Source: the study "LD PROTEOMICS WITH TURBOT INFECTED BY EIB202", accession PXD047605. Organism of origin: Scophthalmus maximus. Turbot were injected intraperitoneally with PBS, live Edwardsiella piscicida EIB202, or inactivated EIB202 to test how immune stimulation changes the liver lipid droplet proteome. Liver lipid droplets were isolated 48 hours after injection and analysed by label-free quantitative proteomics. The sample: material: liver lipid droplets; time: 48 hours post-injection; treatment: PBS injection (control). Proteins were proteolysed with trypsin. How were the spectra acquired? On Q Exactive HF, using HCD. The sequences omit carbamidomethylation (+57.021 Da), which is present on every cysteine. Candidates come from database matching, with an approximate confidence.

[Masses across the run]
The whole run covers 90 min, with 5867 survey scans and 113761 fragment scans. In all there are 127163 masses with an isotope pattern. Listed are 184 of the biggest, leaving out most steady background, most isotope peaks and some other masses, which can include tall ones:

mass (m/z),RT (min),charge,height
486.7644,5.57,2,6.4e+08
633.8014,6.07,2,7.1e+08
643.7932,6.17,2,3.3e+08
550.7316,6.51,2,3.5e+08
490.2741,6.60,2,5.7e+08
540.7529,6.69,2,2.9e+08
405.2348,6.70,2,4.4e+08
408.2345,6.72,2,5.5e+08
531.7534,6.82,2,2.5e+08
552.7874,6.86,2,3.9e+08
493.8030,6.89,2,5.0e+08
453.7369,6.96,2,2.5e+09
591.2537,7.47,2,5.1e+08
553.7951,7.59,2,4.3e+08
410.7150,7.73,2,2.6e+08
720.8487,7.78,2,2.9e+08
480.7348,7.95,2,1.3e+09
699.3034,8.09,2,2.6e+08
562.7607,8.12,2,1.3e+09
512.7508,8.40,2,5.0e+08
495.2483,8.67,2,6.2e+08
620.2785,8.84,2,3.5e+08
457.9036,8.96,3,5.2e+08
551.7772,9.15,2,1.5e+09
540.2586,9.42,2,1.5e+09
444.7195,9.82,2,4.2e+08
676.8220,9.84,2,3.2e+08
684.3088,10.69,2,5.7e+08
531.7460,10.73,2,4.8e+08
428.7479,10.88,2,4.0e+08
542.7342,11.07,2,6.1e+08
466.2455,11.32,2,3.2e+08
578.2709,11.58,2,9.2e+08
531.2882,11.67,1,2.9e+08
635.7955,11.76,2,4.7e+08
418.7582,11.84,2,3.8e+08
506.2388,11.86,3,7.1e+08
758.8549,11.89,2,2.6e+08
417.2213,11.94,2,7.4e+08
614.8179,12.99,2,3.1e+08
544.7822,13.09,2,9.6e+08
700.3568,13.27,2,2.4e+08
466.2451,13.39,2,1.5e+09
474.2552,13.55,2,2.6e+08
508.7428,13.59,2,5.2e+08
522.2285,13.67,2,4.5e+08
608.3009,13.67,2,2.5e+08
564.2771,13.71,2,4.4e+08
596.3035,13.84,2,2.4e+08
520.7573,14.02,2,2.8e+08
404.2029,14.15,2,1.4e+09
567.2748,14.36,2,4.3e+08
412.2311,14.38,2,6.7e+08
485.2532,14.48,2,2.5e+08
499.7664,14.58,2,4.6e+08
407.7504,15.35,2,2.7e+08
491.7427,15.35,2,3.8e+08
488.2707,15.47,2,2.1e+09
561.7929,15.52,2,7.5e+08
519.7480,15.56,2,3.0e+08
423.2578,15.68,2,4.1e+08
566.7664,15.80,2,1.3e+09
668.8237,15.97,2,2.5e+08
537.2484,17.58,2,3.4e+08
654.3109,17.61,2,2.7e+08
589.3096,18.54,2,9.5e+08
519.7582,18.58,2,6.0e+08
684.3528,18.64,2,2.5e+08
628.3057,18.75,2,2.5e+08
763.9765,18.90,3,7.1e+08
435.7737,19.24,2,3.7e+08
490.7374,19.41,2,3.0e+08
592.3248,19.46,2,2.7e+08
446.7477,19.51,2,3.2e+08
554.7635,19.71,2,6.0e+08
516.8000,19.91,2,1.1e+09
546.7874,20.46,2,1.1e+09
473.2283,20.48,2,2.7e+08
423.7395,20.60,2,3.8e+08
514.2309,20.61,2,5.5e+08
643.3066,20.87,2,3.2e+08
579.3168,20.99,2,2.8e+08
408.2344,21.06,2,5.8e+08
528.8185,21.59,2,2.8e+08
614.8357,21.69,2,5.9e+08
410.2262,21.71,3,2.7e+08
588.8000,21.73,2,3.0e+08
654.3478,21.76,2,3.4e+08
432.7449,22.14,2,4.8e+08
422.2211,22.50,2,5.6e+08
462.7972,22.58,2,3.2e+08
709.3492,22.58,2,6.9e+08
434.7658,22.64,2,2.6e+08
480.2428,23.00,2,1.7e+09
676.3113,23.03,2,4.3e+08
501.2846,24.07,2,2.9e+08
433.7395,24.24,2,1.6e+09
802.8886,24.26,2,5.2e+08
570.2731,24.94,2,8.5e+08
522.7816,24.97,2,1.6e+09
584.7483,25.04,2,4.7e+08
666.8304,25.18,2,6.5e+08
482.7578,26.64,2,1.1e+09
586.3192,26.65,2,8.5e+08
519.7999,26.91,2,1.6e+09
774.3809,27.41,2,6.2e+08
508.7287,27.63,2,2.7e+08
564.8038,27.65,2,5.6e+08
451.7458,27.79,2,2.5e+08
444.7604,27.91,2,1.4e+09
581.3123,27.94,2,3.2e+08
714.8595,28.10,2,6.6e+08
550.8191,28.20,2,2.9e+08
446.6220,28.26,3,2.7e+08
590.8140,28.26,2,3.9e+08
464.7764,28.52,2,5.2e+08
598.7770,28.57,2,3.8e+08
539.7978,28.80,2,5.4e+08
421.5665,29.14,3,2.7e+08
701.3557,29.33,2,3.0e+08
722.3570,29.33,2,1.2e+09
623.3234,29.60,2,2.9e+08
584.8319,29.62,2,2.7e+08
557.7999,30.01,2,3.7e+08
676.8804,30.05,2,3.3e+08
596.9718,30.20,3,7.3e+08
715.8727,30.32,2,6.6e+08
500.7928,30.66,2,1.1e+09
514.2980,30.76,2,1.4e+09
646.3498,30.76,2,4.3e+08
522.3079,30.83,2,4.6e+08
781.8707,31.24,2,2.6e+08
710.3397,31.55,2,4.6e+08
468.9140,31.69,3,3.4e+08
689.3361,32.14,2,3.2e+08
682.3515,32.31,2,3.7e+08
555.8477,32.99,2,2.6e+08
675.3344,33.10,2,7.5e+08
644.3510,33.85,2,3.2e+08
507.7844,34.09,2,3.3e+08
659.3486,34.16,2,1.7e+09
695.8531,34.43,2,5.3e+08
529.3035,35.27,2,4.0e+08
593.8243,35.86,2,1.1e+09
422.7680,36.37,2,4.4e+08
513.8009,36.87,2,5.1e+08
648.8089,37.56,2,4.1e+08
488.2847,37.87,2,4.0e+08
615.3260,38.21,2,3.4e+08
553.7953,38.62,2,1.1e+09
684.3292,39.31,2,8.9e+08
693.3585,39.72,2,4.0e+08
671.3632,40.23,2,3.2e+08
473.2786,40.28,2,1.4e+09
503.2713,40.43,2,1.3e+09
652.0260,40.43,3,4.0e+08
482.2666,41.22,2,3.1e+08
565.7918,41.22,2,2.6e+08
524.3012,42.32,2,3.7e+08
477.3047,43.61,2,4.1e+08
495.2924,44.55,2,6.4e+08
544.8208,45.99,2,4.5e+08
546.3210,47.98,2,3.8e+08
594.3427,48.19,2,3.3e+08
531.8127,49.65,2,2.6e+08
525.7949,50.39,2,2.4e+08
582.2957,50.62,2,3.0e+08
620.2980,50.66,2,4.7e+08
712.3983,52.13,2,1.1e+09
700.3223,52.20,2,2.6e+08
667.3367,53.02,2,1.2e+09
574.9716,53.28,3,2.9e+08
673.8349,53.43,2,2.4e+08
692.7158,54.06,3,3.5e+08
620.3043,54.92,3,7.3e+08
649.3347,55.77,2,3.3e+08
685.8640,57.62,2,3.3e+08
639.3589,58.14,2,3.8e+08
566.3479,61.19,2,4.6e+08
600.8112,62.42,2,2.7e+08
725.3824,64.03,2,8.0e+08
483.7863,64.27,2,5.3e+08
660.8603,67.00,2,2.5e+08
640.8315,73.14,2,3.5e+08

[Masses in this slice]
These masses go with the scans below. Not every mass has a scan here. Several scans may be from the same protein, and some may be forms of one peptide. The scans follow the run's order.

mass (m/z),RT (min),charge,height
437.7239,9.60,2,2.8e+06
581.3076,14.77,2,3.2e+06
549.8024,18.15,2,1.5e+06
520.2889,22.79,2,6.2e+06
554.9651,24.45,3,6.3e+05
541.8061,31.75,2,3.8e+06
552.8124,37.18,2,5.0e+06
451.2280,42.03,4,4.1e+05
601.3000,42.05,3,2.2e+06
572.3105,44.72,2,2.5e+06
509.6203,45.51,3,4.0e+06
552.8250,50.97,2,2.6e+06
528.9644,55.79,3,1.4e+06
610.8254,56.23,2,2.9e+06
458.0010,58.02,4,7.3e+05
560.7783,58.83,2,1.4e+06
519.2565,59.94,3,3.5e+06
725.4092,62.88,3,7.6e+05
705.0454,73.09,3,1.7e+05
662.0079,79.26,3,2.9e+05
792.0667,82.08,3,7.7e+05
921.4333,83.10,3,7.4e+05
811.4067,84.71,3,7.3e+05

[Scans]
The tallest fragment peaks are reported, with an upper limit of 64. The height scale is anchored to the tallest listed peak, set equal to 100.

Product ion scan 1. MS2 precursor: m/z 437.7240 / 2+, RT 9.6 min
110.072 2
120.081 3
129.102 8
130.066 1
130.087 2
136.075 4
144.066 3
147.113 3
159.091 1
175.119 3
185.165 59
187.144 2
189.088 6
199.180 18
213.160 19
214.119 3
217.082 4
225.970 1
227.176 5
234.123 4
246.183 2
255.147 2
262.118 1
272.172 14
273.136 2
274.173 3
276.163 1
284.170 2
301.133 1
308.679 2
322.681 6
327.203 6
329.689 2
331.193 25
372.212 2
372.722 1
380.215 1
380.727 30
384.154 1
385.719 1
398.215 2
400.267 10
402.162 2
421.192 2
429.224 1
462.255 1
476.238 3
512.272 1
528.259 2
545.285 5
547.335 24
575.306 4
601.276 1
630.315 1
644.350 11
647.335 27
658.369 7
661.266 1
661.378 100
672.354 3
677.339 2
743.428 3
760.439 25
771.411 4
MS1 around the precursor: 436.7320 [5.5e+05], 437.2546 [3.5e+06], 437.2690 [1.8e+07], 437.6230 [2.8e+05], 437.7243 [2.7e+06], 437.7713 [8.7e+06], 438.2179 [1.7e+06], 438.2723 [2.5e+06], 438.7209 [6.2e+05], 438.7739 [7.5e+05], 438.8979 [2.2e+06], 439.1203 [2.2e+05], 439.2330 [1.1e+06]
Proposed peptide: DTLFNHK [fairly confident, 90%]
Protein: Alpha-mannosidase (SMAX5B_006864, A0A2U9CEX6)
Ions assigned: 110.072 [imm. H], 120.081 [imm. F], 129.102 [y1-H2O], 130.087 [y1-NH3], 147.113 [y1], 189.088 [a2], 217.082 [b2], 284.170 [y2], 329.689 [y5++], 380.215 [y6++], 398.215 [y3], 528.259 [y4-NH3], 545.285 [y4], 658.369 [y5]

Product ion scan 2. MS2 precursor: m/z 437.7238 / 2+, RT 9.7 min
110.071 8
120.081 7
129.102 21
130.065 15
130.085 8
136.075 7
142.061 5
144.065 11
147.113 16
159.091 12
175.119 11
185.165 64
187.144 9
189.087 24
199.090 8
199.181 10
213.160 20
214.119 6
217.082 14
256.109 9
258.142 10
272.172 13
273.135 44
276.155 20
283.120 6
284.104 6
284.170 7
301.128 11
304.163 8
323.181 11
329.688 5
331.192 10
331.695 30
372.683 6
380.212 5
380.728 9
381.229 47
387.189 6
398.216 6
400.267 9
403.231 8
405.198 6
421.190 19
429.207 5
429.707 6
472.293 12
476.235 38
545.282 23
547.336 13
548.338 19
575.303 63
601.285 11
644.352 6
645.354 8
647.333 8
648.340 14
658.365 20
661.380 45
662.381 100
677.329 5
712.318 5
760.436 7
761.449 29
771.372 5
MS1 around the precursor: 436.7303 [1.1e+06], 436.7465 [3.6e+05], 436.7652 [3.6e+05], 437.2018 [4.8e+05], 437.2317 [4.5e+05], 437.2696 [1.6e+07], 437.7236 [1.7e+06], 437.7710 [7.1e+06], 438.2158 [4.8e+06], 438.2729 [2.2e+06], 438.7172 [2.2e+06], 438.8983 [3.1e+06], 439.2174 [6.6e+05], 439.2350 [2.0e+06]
The same precursor as scan 1 and at about the same time. The peaks in common include that scan's b2, y1, y2, y3, y4, y5, y5++ and y6++.
Proposed peptide: DTLFNHK [fairly confident, 90%]
Protein: Alpha-mannosidase (SMAX5B_006864, A0A2U9CEX6)
Ions assigned: 110.071 [imm. H], 120.081 [imm. F], 129.102 [y1-H2O], 130.085 [y1-NH3], 147.113 [y1], 189.087 [a2], 217.082 [b2], 284.170 [y2], 329.688 [y5++], 380.212 [y6++], 398.216 [y3], 429.207 [parent-NH3++], 545.282 [y4], 658.365 [y5]

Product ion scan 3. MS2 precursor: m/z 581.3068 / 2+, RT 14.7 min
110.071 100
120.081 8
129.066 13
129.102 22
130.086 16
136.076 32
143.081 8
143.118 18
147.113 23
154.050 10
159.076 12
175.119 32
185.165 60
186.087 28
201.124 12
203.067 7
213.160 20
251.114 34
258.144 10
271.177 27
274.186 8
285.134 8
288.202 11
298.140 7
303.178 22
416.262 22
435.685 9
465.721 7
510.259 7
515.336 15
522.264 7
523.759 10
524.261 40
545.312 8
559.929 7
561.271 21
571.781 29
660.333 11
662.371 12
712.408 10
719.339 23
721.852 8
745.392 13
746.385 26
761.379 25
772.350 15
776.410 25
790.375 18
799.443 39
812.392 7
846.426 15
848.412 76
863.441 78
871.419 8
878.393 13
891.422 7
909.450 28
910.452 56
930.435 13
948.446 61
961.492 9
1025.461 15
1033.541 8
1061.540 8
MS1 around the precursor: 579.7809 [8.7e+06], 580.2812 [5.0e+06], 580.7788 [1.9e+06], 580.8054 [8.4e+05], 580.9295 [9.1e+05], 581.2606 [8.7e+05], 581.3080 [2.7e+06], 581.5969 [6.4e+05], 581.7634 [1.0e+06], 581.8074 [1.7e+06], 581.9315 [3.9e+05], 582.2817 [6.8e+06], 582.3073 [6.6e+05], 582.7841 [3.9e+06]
Proposed peptide: GAGLSNM(ox)VIQR [confident, 99%]
Protein: Alpha-mannosidase (SMAX5B_006864, A0A2U9CEX6)
Ions assigned: 129.066 [b2], 175.119 [y1], 186.087 [b3], 303.178 [y2], 416.262 [y3], 662.371 [y5], 712.408 [y6-CH4SO], 776.410 [y6], 799.443 [y7-CH4SO], 863.441 [y7], 1033.541 [y9]

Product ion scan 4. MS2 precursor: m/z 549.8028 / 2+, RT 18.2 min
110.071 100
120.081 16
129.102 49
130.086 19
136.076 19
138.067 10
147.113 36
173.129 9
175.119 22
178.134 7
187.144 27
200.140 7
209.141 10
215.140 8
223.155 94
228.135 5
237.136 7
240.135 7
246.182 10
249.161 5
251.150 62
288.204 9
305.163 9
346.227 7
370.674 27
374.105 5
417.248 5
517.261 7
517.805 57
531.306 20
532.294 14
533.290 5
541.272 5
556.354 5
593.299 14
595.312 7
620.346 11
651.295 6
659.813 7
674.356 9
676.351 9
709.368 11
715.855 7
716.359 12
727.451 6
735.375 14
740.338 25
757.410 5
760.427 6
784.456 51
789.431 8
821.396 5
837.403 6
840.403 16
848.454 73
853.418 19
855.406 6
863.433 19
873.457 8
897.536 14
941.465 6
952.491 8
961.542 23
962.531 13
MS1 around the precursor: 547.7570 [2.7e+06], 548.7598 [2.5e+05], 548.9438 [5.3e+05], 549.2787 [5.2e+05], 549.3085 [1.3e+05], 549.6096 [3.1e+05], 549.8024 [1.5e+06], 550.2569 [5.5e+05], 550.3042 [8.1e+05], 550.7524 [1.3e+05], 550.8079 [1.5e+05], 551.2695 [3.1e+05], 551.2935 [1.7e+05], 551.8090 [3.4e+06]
Proposed peptide: HILDNM(ox)LVK [confident, 99%]
Protein: Alpha-mannosidase (SMAX5B_006864, A0A2U9CEX6)
Ions assigned: 110.071 [imm. H], 129.102 [y1-H2O], 130.086 [y1-NH3], 147.113 [y1], 223.155 [a2], 240.135 [b4++], 246.182 [y2], 251.150 [b2], 346.227 [b3-H2O], 370.674 [b6++], 517.805 [parent-CH4SO++], 593.299 [b5], 620.346 [y5], 735.375 [y6], 740.338 [b6], 784.456 [y7-CH4SO], 789.431 [b7-CH4SO], 848.454 [y7], 853.418 [b7], 897.536 [y8-CH4SO], 952.491 [b8], 961.542 [y8]

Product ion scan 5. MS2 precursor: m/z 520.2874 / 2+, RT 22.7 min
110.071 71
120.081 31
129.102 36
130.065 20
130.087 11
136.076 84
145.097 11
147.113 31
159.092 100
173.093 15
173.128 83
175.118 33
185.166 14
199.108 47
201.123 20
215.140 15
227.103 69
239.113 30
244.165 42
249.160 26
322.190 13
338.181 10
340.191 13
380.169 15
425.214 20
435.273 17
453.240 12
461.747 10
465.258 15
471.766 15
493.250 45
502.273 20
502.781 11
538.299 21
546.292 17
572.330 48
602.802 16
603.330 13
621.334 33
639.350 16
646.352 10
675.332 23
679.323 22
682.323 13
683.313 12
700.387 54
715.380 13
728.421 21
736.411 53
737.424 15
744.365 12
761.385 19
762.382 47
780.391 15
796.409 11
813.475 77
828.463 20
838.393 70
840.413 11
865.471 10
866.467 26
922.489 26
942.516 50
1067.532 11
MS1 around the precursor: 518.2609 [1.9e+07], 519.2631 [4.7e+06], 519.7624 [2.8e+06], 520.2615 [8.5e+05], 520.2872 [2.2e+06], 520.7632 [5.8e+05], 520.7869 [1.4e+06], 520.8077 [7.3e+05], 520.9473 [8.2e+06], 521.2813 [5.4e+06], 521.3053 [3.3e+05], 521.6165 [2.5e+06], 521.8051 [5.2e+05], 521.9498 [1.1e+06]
Proposed peptide: PEIQHLFR [confident, 99%]
Protein: Dolichyl-diphosphooligosaccharide--protein glycosyltransferase subunit 2 (F2P81_013115, A0A6A4SPZ3)
Ions assigned: 110.071 [imm. H], 120.081 [imm. F], 175.118 [y1], 199.108 [a2], 227.103 [b2], 322.190 [y2], 340.191 [b3], 435.273 [y3], 471.766 [y7++], 572.330 [y4], 700.387 [y5], 813.475 [y6], 865.471 [b7], 942.516 [y7]

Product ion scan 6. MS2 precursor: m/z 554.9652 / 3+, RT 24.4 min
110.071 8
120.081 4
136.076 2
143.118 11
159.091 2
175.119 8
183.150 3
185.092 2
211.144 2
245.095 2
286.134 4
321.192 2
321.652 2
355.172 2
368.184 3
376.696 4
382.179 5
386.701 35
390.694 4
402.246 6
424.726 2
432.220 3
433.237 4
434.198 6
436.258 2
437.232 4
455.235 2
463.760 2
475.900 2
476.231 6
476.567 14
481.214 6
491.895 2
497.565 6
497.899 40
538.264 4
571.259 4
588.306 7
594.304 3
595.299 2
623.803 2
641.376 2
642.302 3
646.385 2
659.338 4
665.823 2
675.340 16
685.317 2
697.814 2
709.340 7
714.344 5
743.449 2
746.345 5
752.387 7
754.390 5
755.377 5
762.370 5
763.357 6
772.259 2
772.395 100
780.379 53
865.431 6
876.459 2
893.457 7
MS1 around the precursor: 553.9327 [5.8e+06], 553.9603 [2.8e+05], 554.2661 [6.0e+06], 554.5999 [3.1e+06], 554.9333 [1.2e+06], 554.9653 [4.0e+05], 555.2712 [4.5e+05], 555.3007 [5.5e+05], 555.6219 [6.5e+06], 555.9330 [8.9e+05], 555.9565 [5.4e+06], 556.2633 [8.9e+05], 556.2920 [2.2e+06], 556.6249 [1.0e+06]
Proposed peptide: IPPQPITEQNIQER [tentative, 45%]; or anything else [tentative, 55%]
Protein: Alpha-mannosidase (SMAX5B_006864, A0A2U9CEX6), if the peptide is right
Ions assigned: 175.119 [y1], 183.150 [a2], 211.144 [b2], 432.220 [y3], 436.258 [b4], 646.385 [b6], 659.338 [y5]

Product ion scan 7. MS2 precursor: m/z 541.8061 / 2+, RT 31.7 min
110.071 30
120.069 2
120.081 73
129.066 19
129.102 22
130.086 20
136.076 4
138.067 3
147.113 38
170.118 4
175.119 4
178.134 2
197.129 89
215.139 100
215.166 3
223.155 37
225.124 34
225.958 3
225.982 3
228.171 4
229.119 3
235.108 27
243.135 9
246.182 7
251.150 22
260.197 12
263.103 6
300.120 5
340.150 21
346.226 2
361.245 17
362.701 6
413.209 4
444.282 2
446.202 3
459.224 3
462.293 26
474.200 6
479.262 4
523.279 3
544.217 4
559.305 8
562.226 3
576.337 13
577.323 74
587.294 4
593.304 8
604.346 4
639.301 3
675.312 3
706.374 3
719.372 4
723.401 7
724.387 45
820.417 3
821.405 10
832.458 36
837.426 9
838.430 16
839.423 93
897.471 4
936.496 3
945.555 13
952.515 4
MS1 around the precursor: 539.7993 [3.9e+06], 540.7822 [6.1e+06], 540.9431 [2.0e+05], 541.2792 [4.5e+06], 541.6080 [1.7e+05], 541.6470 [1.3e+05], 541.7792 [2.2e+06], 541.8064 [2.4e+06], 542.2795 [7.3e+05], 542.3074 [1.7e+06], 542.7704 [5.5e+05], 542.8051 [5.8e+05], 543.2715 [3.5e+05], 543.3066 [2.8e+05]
Relative to scan 4, this peptide measures about 15.99 Da lighter. Shared peaks include scan 4's b2, b5, y1 and y2. Shifted by that mass: that scan's b7 to 837.426, b8 to 936.496, y5 to 604.346, y6 to 719.372, y7 to 832.458.
Proposed peptide: HILDNMLVK [confident, 99%]
Protein: Alpha-mannosidase (SMAX5B_006864, A0A2U9CEX6)
Ions assigned: 110.071 [imm. H], 129.102 [y1-H2O], 130.086 [y1-NH3], 147.113 [y1], 223.155 [a2], 228.171 [y2-H2O], 246.182 [y2], 251.150 [b2], 346.226 [b3-H2O], 474.200 [internal LDNM], 479.262 [b4], 593.304 [b5], 604.346 [y5], 719.372 [y6], 832.458 [y7], 837.426 [b7], 936.496 [b8], 945.555 [y8]
Probable second peptide in the scan: EIDFNTTIK [z=2] - 243.135 [b2], 260.197 [y2], 361.245 [y3], 462.293 [y4], 576.337 [y5], 723.401 [y6], 838.430 [y7]

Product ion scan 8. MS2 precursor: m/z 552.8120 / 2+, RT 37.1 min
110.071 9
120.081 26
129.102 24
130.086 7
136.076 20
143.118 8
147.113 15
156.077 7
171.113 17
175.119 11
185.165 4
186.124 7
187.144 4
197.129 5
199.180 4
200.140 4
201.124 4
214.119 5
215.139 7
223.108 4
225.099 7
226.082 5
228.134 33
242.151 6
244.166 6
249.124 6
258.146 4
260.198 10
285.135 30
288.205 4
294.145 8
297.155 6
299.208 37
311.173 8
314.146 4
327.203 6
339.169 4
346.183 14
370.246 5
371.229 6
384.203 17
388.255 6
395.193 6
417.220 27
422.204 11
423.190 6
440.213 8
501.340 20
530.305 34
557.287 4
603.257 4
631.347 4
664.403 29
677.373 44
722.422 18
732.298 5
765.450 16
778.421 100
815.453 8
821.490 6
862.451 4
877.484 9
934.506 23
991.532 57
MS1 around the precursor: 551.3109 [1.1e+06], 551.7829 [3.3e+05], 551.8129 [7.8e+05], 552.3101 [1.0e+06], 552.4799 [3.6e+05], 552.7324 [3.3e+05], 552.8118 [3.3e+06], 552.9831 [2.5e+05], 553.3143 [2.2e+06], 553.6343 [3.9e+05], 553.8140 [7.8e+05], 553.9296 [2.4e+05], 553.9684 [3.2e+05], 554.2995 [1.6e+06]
Proposed peptide: IGGVTFLAGNR [confident, 99%]
Protein: Dolichyl-diphosphooligosaccharide--protein glycosyltransferase subunit 2 (F2P81_013115, A0A6A4SPZ3)
Ions assigned: 120.081 [imm. F], 143.118 [a2], 171.113 [b2], 175.119 [y1], 200.140 [a3], 201.124 [internal VT], 214.119 [internal GGV], 228.134 [b3], 242.151 [internal LAG], 249.124 [internal TF], 258.146 [internal GVT], 299.208 [a4], 327.203 [b4], 346.183 [y3], 417.220 [y4], 530.305 [y5], 677.373 [y6], 778.421 [y7], 877.484 [y8], 934.506 [y9], 991.532 [y10]

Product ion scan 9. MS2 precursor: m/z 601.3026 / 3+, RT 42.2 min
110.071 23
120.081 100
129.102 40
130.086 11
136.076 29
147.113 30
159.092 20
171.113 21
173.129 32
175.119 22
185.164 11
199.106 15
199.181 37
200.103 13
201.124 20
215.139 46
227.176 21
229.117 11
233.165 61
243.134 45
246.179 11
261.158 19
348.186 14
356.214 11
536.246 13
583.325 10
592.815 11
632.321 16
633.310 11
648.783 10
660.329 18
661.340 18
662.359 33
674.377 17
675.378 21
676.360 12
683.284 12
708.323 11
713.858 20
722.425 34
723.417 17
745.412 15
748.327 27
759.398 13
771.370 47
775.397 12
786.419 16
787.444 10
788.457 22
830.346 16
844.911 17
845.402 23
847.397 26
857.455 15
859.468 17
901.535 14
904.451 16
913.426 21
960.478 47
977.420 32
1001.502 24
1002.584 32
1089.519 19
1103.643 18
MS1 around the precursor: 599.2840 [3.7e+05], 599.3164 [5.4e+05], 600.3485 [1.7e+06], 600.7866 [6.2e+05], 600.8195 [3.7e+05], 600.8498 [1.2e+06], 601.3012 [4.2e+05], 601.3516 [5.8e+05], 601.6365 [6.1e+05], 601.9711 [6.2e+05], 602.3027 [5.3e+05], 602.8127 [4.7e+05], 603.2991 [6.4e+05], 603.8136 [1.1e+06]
Proposed peptide: LFDYFEQHPELHVK [confident, 99%]
Protein: Alpha-mannosidase (SMAX5B_006864, A0A2U9CEX6)
Ions assigned: 110.071 [imm. H], 120.081 [imm. F], 129.102 [y1-H2O], 130.086 [y1-NH3], 136.076 [imm. Y], 147.113 [y1], 233.165 [a2], 246.179 [y2], 261.158 [b2], 348.186 [a3], 632.321 [y10++], 713.858 [y11++], 722.425 [y6], 771.370 [y12++], 844.911 [y13++], 859.468 [y7]
Probable second peptide in the scan: LIFFM(ox)GAM(ox)NK [z=2] - 227.176 [b2], 536.246 [y5], 683.284 [y6], 830.346 [y7], 977.420 [y8]

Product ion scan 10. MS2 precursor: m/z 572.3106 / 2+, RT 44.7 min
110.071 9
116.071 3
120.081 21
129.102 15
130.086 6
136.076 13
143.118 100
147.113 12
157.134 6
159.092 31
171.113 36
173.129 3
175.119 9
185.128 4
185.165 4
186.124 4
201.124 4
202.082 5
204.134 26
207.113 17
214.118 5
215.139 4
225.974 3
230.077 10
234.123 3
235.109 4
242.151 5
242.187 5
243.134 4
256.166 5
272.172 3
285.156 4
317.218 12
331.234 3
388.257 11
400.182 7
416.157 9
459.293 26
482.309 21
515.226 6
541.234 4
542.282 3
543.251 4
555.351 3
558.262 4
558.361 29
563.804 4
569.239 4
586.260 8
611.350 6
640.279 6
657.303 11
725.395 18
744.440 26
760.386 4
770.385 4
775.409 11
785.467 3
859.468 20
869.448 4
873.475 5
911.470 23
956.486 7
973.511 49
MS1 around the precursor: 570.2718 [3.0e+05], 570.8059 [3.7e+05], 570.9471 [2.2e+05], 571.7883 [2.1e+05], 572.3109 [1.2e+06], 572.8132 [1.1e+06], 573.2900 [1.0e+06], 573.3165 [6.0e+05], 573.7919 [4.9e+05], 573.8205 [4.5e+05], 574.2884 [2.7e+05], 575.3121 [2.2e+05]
Proposed peptide: AVNDWVAAIGK [confident, 99%]
Protein: Prostaglandin E synthase 2 (ptgesl, A0A8D3AZD6)
Ions assigned: 129.102 [y1-H2O], 130.086 [y1-NH3], 143.118 [a2], 147.113 [y1], 157.134 [internal AI-CO], 159.092 [imm. W], 171.113 [b2], 185.128 [internal AI], 186.124 [y2-H2O], 202.082 [internal ND-CO], 204.134 [y2], 214.118 [internal VN], 230.077 [internal ND], 242.151 [internal VAA], 256.166 [internal AAI], 285.156 [b3], 317.218 [y3], 388.257 [y4], 400.182 [b4], 416.157 [internal NDW], 459.293 [y5], 515.226 [internal VNDW], 558.361 [y6], 563.804 [parent-NH3++], 569.239 [b5-NH3], 586.260 [b5], 744.440 [y7], 859.468 [y8], 956.486 [y9-NH3], 973.511 [y9]

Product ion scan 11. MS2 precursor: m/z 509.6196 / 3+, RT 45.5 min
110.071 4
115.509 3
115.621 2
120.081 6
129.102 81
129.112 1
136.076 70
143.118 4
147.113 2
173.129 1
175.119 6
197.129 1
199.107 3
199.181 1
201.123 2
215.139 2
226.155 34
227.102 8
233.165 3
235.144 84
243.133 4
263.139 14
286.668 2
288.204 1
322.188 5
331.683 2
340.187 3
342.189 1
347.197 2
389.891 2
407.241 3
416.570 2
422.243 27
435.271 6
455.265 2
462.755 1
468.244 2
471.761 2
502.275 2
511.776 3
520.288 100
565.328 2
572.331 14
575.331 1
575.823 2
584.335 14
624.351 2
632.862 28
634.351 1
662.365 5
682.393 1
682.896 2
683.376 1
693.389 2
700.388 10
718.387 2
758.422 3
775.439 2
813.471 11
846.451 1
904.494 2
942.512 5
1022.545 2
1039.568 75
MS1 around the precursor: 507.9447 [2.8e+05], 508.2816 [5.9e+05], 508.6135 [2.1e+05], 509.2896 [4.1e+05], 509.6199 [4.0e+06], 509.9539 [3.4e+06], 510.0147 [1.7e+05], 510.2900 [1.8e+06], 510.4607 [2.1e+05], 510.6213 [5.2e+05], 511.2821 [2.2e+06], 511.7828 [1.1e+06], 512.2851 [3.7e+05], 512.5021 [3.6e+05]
Relative to scan 5, the neutral mass is about 487.28 Da heavier. Shared peaks include that scan's y1, y2, y3, y4, y5, y6, y7 and y7++.
Proposed peptide: YVPKPEIQHLFR [confident, 99%]
Protein: Dolichyl-diphosphooligosaccharide--protein glycosyltransferase subunit 2 (F2P81_013115, A0A6A4SPZ3)
Ions assigned: 110.071 [imm. H], 120.081 [imm. F], 129.112 [imm. R], 136.076 [imm. Y], 175.119 [y1], 197.129 [internal VP], 199.107 [internal PE-CO], 215.139 [internal EI-CO], 226.155 [internal PK], 227.102 [internal PE], 235.144 [a2], 243.133 [internal EI], 263.139 [b2], 286.668 [y4++], 322.188 [y2], 340.187 [internal PEI], 342.189 [y5-NH3++], 389.891 [y9+++], 407.241 [y6++], 422.243 [y10+++], 435.271 [y3], 455.265 [y11+++], 462.755 [y7-H2O++], 468.244 [internal PEIQ], 471.761 [y7++], 511.776 [y8-NH3++], 520.288 [y8++], 572.331 [y4], 575.331 [y9-H2O++], 575.823 [y9-NH3++], 584.335 [y9++], 624.351 [y10-NH3++], 632.862 [y10++], 682.393 [y11++], 682.896 [y11++ isotope], 693.389 [internal PKPEIQ], 700.388 [y5], 718.387 [internal PEIQHL], 813.471 [y6], 942.512 [y7], 1022.545 [y8-NH3], 1039.568 [y8]

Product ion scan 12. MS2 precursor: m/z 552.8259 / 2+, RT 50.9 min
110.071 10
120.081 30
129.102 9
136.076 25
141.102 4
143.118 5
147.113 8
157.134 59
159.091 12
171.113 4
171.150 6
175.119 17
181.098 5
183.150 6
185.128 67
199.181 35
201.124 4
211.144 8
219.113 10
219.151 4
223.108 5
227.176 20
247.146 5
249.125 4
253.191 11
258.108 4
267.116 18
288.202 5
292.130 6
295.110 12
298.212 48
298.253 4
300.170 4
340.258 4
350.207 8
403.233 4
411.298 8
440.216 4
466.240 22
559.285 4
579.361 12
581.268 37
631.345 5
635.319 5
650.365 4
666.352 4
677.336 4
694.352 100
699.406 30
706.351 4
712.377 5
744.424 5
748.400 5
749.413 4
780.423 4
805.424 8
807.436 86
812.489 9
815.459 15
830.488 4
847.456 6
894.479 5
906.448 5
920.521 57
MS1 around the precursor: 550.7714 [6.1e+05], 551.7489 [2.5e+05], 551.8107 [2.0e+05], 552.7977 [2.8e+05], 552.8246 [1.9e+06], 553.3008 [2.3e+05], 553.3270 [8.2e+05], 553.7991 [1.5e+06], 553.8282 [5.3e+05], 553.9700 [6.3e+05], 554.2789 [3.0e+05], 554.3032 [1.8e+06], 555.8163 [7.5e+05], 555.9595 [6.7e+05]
Proposed peptide: ALLLLDQYR [confident, 99%]
Protein: Alpha-mannosidase (SMAX5B_006864, A0A2U9CEX6)
Ions assigned: 136.076 [imm. Y], 157.134 [a2], 175.119 [y1], 185.128 [b2], 199.181 [internal LL-CO], 227.176 [internal LL], 292.130 [internal QY], 298.212 [b3], 340.258 [internal LLL], 411.298 [b4], 466.240 [y3], 581.268 [y4], 694.352 [y5], 807.436 [y6], 920.521 [y7]

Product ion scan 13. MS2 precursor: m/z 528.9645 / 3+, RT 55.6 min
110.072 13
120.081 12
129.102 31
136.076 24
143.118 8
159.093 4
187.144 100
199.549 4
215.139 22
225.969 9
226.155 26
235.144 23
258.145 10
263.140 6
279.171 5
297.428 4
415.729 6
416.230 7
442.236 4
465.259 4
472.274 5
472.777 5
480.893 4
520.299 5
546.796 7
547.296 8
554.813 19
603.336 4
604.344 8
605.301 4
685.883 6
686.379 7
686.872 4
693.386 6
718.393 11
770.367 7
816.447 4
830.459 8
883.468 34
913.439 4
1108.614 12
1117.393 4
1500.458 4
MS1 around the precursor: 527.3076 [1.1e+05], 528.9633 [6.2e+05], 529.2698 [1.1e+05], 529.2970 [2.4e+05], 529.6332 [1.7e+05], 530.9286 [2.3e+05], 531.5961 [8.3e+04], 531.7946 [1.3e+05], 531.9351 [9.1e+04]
Proposed peptide: TLYVPKPEIQHLF [confident, 99%]
Protein: Dolichyl-diphosphooligosaccharide--protein glycosyltransferase subunit 2 (F2P81_013115, A0A6A4SPZ3)
Ions assigned: 110.072 [imm. H], 120.081 [imm. F], 136.076 [imm. Y], 187.144 [a2], 215.139 [b2], 226.155 [internal PK], 235.144 [internal YV-CO], 263.140 [internal YV], 279.171 [y2], 416.230 [y3], 442.236 [y7++], 554.813 [y9++], 604.344 [y10++], 605.301 [internal PEIQH], 685.883 [y11++], 686.379 [y11++ isotope], 718.393 [internal PEIQHL], 883.468 [y7], 1108.614 [y9]

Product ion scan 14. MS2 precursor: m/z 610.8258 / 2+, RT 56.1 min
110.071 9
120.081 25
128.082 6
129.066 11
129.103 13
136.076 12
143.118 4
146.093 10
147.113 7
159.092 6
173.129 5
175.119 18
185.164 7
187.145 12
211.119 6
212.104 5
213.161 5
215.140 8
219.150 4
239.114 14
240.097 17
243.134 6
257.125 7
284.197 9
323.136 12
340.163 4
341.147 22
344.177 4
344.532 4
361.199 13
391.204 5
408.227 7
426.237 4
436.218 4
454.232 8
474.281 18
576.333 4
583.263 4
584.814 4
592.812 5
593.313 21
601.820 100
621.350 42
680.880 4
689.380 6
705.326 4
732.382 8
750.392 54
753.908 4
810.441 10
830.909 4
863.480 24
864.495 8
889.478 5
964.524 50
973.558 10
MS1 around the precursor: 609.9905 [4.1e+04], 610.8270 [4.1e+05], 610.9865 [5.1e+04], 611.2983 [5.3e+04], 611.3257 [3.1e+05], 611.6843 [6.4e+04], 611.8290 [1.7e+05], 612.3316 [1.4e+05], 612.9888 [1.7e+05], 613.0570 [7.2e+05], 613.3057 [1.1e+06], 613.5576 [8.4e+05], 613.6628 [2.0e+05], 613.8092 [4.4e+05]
Proposed peptide: QQTLEFLWR [confident, 99%]
Protein: Alpha-mannosidase (SMAX5B_006864, A0A2U9CEX6)
Ions assigned: 120.081 [imm. F], 159.092 [imm. W], 175.119 [y1], 187.145 [internal TL-CO], 215.140 [internal TL], 239.114 [b2-H2O], 240.097 [b2-NH3], 243.134 [internal LE], 257.125 [b2], 340.163 [b3-H2O], 341.147 [b3-NH3], 344.177 [y2-NH3], 361.199 [y2], 454.232 [b4-NH3], 474.281 [y3], 583.263 [b5-NH3], 601.820 [parent-H2O++], 621.350 [y4], 732.382 [y5-H2O], 750.392 [y5], 863.480 [y6], 964.524 [y7]

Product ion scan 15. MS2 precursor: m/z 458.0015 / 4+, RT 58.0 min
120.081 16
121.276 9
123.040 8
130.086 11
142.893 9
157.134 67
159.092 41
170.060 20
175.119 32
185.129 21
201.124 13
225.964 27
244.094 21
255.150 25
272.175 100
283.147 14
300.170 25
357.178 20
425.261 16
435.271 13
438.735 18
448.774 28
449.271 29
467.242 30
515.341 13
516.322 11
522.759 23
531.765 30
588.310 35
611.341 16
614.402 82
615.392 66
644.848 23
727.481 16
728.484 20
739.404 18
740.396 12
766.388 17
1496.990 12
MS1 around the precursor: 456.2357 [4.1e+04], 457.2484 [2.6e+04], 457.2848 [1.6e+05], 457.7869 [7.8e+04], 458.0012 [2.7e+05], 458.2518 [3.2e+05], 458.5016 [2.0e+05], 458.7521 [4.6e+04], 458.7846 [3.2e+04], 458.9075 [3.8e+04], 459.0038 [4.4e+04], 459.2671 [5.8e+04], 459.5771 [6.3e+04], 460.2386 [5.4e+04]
Proposed peptide: ALLDQLIEGHQWIHR [confident, 99%]
Protein: Alpha-mannosidase (SMAX5B_006864, A0A2U9CEX6)
Ions assigned: 157.134 [a2], 159.092 [imm. W], 175.119 [y1], 185.129 [b2], 357.178 [internal LDQ], 425.261 [y3], 438.735 [y6++], 467.242 [y7++], 522.759 [y8-H2O++], 531.765 [y8++], 588.310 [y9++], 611.341 [y4], 644.848 [y10++], 739.404 [y5], 766.388 [y12++]

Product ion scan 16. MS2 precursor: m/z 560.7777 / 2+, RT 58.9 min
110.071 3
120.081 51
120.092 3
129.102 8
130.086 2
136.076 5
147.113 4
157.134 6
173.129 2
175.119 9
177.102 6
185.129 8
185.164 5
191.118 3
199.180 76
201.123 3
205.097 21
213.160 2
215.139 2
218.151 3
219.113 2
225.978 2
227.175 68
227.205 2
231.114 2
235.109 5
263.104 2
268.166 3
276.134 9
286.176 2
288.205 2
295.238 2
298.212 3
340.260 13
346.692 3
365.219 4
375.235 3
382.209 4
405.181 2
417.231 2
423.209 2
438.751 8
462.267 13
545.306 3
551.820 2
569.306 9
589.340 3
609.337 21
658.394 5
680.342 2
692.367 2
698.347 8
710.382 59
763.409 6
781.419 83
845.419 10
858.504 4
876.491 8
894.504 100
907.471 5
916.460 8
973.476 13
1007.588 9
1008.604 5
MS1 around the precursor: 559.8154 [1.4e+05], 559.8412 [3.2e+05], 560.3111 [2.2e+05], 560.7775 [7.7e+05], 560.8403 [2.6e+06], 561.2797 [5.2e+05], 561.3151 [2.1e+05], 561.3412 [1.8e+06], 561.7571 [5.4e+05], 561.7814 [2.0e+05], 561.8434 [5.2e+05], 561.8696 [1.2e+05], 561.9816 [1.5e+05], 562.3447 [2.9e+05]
Proposed peptide: FGAFEGFFAK [confident, 99%]
Protein: Prostaglandin E synthase 2 (ptgesl, A0A8D3AZD6)
Ions assigned: 120.081 [imm. F], 129.102 [y1-H2O], 130.086 [y1-NH3], 147.113 [y1], 177.102 [a2], 201.123 [y2-NH3], 205.097 [b2], 218.151 [y2], 276.134 [b3], 365.219 [y3], 423.209 [b4], 569.306 [y5], 680.342 [y6-H2O], 698.347 [y6], 845.419 [y7], 916.460 [y8], 973.476 [y9]
Probable second peptide in the scan: LLLATFSSLR [z=2] - 175.119 [y1], 227.175 [b2], 288.205 [y2], 340.260 [b3], 375.235 [y3], 462.267 [y4], 609.337 [y5], 710.382 [y6], 781.419 [y7], 894.504 [y8], 1007.588 [y9]

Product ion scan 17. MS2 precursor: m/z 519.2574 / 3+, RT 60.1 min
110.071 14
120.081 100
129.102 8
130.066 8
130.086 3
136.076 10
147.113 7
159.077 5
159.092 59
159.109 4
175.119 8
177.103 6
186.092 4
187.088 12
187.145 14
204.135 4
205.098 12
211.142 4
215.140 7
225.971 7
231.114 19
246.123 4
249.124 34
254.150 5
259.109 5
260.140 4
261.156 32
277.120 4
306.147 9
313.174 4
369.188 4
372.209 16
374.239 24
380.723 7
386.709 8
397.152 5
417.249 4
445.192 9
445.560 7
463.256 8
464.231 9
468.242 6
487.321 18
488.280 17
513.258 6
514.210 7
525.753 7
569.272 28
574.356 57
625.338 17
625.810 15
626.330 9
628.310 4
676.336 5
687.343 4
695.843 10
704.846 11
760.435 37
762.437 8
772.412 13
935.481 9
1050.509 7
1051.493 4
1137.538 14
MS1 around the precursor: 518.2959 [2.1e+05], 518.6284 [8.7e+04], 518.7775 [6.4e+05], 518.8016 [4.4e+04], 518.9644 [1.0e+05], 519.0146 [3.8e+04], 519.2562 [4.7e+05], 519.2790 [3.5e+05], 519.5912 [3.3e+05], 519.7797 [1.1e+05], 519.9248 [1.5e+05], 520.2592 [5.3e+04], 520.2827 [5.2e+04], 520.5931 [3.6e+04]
Proposed peptide: FGTLSDYFHALER [confident, 99%]
Protein: Alpha-mannosidase (SMAX5B_006864, A0A2U9CEX6)
Ions assigned: 110.071 [imm. H], 120.081 [imm. F], 136.076 [imm. Y], 159.077 [internal GT], 175.119 [y1], 177.103 [a2], 187.088 [b2-H2O], 187.145 [internal TL-CO], 205.098 [b2], 215.140 [internal TL], 306.147 [b3], 313.174 [y5++], 386.709 [y6++], 417.249 [y3], 468.242 [y7++], 488.280 [y4], 513.258 [parent-H2O+++], 525.753 [y8++], 569.272 [y9++], 625.338 [y5], 625.810 [y10++], 676.336 [y11++], 695.843 [y12-H2O++], 704.846 [y12++], 772.412 [y6], 935.481 [y7], 1050.509 [y8], 1137.538 [y9]
Probable second peptide in the scan: EFWSLLGGK [z=2] - 147.113 [y1], 204.135 [y2], 261.156 [y3], 277.120 [b2], 374.239 [y4], 487.321 [y5], 574.356 [y6], 760.435 [y7]

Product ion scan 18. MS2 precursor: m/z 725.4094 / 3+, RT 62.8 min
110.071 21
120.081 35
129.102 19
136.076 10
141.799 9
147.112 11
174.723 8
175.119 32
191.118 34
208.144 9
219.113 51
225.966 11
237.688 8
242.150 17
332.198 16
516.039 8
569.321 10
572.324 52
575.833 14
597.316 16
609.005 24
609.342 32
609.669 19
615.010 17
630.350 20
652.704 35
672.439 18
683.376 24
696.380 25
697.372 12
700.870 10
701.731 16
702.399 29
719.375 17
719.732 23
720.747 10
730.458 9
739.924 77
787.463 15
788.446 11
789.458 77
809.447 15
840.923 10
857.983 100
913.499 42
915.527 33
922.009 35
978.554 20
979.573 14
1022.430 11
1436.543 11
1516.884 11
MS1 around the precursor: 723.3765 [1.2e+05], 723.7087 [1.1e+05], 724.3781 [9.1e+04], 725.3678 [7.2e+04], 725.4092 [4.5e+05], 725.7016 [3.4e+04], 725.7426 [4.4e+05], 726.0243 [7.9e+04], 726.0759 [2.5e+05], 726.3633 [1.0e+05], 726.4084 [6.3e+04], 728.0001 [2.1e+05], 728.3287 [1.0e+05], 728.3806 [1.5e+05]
Proposed peptide: none found

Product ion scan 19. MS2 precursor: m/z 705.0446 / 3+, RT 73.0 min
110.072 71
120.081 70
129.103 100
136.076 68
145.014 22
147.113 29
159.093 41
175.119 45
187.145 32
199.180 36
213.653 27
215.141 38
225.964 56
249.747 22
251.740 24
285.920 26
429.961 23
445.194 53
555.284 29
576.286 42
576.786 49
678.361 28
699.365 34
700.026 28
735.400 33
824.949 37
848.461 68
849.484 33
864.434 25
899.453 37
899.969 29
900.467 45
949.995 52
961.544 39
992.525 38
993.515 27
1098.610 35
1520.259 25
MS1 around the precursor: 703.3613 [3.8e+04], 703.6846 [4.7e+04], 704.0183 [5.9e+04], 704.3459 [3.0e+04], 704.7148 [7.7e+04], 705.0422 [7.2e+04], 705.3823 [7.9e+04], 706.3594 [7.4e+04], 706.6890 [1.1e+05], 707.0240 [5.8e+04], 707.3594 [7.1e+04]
Proposed peptide: KWADDWLVHLISPNVYR at M+1 [fairly confident, 90%]
Protein: Prostaglandin E synthase 2 (ptgesl, A0A8D3AZD6)
Ions assigned: 110.072 [imm. H], 136.076 [imm. Y], 159.093 [imm. W], 175.119 [y1], 576.286 [b9++], 576.786 [b9++ isotope], 848.461 [y7], 961.544 [y8], 1098.610 [y9]

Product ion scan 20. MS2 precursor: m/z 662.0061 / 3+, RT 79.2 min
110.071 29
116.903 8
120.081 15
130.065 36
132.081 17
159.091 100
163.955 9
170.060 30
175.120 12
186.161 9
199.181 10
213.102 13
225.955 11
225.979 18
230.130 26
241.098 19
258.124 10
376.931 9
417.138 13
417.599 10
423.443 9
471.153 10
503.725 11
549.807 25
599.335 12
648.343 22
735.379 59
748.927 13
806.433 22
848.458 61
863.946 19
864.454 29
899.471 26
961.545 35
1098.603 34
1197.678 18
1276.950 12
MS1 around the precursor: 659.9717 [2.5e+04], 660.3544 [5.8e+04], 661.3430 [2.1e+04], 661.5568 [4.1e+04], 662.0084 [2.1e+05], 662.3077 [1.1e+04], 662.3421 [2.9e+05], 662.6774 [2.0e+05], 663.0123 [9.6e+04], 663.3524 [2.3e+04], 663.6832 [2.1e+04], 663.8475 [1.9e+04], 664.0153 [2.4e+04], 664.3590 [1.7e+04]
Proposed peptide: WADDWLVHLISPNVYR [confident, 99%]
Protein: Prostaglandin E synthase 2 (ptgesl, A0A8D3AZD6)
Ions assigned: 110.071 [imm. H], 159.091 [imm. W], 175.120 [y1], 230.130 [a2], 258.124 [b2], 417.138 [internal DDW], 549.807 [y9++], 599.335 [y10++], 648.343 [y5], 735.379 [y6], 748.927 [y12++], 806.433 [y13++], 848.458 [y7], 863.946 [y14++], 864.454 [y14++ isotope], 899.471 [y15++], 961.545 [y8], 1098.603 [y9], 1197.678 [y10]

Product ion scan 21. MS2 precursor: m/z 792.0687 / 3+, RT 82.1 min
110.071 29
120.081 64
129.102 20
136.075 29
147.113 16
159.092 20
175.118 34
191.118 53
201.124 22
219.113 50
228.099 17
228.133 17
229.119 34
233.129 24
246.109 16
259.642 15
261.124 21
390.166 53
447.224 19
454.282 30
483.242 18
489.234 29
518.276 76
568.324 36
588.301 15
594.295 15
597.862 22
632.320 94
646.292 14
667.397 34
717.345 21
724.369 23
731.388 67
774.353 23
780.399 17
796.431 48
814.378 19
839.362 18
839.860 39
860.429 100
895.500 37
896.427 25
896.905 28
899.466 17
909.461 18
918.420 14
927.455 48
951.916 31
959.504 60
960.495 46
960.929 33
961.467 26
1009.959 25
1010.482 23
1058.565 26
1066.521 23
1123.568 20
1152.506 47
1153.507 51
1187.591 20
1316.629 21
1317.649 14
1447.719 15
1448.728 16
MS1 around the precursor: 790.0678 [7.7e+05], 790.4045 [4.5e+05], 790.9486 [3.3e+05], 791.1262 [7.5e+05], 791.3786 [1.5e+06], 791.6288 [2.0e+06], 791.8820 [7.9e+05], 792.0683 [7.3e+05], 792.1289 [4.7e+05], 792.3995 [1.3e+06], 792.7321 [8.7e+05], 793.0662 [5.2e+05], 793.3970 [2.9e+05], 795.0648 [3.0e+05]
Proposed peptide: AFLDFYGLPYEVVEVNPVM(ox)R [confident, 99%]
Protein: Prostaglandin E synthase 2 (ptgesl, A0A8D3AZD6)
Ions assigned: 120.081 [imm. F], 136.075 [imm. Y], 175.118 [y1], 191.118 [a2], 201.124 [internal LD-CO], 219.113 [b2], 229.119 [internal LD], 233.129 [internal PY-CO], 259.642 [y4++], 261.124 [internal PY], 390.166 [internal PYE], 447.224 [b4], 489.234 [internal PYEV], 518.276 [y4], 568.324 [y5-CH4SO], 588.301 [internal PYEVV], 594.295 [b5], 632.320 [y5], 717.345 [internal PYEVVE], 724.369 [y12++], 731.388 [y6], 796.431 [y7-CH4SO], 814.378 [b7], 860.429 [y7], 895.500 [y8-CH4SO], 899.466 [a8], 909.461 [b8-H2O], 927.455 [b8], 959.504 [y8], 1058.565 [y9], 1187.591 [b10], 1316.629 [b11], 1447.719 [y12], 1448.728 [y12 isotope]
Probable second peptide in the scan: SGTVWMQQILVQIMDAAHPEQAEDGHNR [z=4] - 246.109 [b3], 483.242 [y4], 918.420 [b8], 1152.506 [y10]

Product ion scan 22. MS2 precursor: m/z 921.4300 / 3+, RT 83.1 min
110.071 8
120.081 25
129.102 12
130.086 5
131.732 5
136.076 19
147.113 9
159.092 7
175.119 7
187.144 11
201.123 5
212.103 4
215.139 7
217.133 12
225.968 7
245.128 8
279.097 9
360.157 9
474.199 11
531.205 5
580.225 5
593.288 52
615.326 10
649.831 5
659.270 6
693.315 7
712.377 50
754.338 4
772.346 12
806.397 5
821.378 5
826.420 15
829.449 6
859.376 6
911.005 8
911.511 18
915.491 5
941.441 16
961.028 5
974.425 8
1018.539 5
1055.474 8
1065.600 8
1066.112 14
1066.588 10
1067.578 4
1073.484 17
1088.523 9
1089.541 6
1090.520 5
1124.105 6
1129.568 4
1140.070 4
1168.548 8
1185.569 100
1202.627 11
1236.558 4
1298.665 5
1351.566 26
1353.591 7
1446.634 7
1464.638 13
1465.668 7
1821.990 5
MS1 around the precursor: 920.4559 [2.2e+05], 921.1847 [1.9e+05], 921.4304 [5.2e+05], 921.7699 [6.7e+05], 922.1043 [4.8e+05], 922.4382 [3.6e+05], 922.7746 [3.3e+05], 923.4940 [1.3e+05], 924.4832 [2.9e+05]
Proposed peptide: DGSDGVQLSDVYDLLPFDNPPGGAWK [fairly confident, 90%]
Protein: Alpha-mannosidase (SMAX5B_006864, A0A2U9CEX6)
Ions assigned: 120.081 [imm. F], 129.102 [y1-H2O], 130.086 [y1-NH3], 136.076 [imm. Y], 147.113 [y1], 159.092 [imm. W], 201.123 [internal LS], 212.103 [internal NP], 217.133 [internal PF-CO], 245.128 [internal PF], 279.097 [internal YD], 360.157 [internal PFD], 474.199 [internal PFDN], 531.205 [b6], 593.288 [y11++], 615.326 [y6], 649.831 [y12++], 659.270 [b7], 712.377 [y7], 754.338 [b8-H2O], 772.346 [b8], 826.420 [y8], 859.376 [b9], 941.441 [y9], 974.425 [b10], 1055.474 [b11-H2O], 1073.484 [b11], 1088.523 [y10], 1168.548 [y11-NH3], 1185.569 [y11], 1236.558 [b12], 1298.665 [y12], 1351.566 [b13], 1446.634 [b14-H2O], 1464.638 [b14]

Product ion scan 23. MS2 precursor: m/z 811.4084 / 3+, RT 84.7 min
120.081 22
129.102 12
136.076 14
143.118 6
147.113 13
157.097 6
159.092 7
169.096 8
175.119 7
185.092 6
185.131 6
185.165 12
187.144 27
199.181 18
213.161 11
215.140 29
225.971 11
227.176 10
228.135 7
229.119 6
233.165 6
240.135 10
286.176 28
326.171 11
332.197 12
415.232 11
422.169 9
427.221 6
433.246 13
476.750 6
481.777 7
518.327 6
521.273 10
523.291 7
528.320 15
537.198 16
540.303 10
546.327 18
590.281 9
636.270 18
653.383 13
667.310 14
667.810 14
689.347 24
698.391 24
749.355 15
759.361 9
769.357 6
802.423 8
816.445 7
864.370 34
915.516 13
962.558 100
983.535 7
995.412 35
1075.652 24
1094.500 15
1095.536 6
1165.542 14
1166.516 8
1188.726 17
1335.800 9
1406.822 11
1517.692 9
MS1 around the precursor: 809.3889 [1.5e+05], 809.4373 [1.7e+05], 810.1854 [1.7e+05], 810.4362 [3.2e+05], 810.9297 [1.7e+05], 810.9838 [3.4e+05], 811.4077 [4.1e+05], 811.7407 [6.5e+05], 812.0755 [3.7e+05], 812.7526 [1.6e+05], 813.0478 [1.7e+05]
Proposed peptide: LLPLDTYVPSPAAVMDLVDCDK [confident, 99%]
Protein: Fucose mutarotase (SMAX5B_018053, A0A2U9CBW1)
Ions assigned: 129.102 [y1-H2O], 136.076 [imm. Y], 147.113 [y1], 199.181 [a2], 227.176 [b2], 240.135 [internal PAA], 326.171 [internal PLD], 422.169 [y3], 427.221 [internal PLDT], 523.291 [internal PSPAAV], 537.198 [y4], 590.281 [internal PLDTY], 636.270 [y5], 653.383 [b6], 667.310 [y12++], 667.810 [y12++ isotope], 689.347 [internal PLDTYV], 749.355 [y6], 759.361 [y14++], 816.445 [b7], 864.370 [y7], 915.516 [b8], 995.412 [y8], 1094.500 [y9], 1165.542 [y10], 1517.692 [y14]

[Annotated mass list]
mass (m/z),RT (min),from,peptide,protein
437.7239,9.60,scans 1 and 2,DTLFNHK,Alpha-mannosidase (A0A2U9CEX6)
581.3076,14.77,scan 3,GAGLSNM(ox)VIQR,Alpha-mannosidase (A0A2U9CEX6)
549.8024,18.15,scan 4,HILDNM(ox)LVK,Alpha-mannosidase (A0A2U9CEX6)
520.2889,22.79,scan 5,PEIQHLFR,Dolichyl-diphosphooligosaccharide--protein glycosyltransferase subunit 2 (A0A6A4SPZ3)
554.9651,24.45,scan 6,IPPQPITEQNIQER (only a guess),"Alpha-mannosidase (A0A2U9CEX6), if the peptide is right"
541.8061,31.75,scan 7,HILDNMLVK,Alpha-mannosidase (A0A2U9CEX6)
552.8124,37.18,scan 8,IGGVTFLAGNR,Dolichyl-diphosphooligosaccharide--protein glycosyltransferase subunit 2 (A0A6A4SPZ3)
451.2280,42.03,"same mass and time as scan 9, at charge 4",LFDYFEQHPELHVK,Alpha-mannosidase (A0A2U9CEX6)
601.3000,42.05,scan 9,LFDYFEQHPELHVK,Alpha-mannosidase (A0A2U9CEX6)
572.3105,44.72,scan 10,AVNDWVAAIGK,ptgesl
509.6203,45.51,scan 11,YVPKPEIQHLFR,Dolichyl-diphosphooligosaccharide--protein glycosyltransferase subunit 2 (A0A6A4SPZ3)
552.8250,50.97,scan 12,ALLLLDQYR,Alpha-mannosidase (A0A2U9CEX6)
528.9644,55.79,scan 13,TLYVPKPEIQHLF,Dolichyl-diphosphooligosaccharide--protein glycosyltransferase subunit 2 (A0A6A4SPZ3)
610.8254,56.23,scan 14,QQTLEFLWR,Alpha-mannosidase (A0A2U9CEX6)
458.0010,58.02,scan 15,ALLDQLIEGHQWIHR,Alpha-mannosidase (A0A2U9CEX6)
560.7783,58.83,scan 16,FGAFEGFFAK,ptgesl
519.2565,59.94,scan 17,FGTLSDYFHALER,Alpha-mannosidase (A0A2U9CEX6)
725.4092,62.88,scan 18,unassigned,-
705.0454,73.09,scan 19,KWADDWLVHLISPNVYR at M+1,ptgesl
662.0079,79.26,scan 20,WADDWLVHLISPNVYR,ptgesl
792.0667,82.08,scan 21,AFLDFYGLPYEVVEVNPVM(ox)R,ptgesl
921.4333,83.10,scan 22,DGSDGVQLSDVYDLLPFDNPPGGAWK,Alpha-mannosidase (A0A2U9CEX6)
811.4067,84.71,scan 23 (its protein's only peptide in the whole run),LLPLDTYVPSPAAVMDLVDCDK,Fucose mutarotase (A0A2U9CBW1) (rests on one peptide)

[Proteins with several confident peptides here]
- Scans 1, 2, 3, 4, 7, 9, 12, 14, 15, 17 and 22: 9 peptides of Alpha-mannosidase (SMAX5B_006864, A0A2U9CEX6). These scans cover residues 75-81, 116-141, 186-194, 254-268, 295-305, 317-325, 392-400, 437-450 and 453-465 of its 1152 residues. Scan 6 may belong here too.
- Scans 5, 8, 11 and 13: 4 peptides of Dolichyl-diphosphooligosaccharide--protein glycosyltransferase subunit 2 (F2P81_013115, A0A6A4SPZ3). These scans cover residues 1689-1702 and 1780-1790 of its 1803 residues.
- Scans 10, 16, 19, 20 and 21: 5 peptides of Prostaglandin E synthase 2 (ptgesl, A0A8D3AZD6). These scans cover residues 241-260, 357-373, 391-400 and 431-441 of its 498 residues.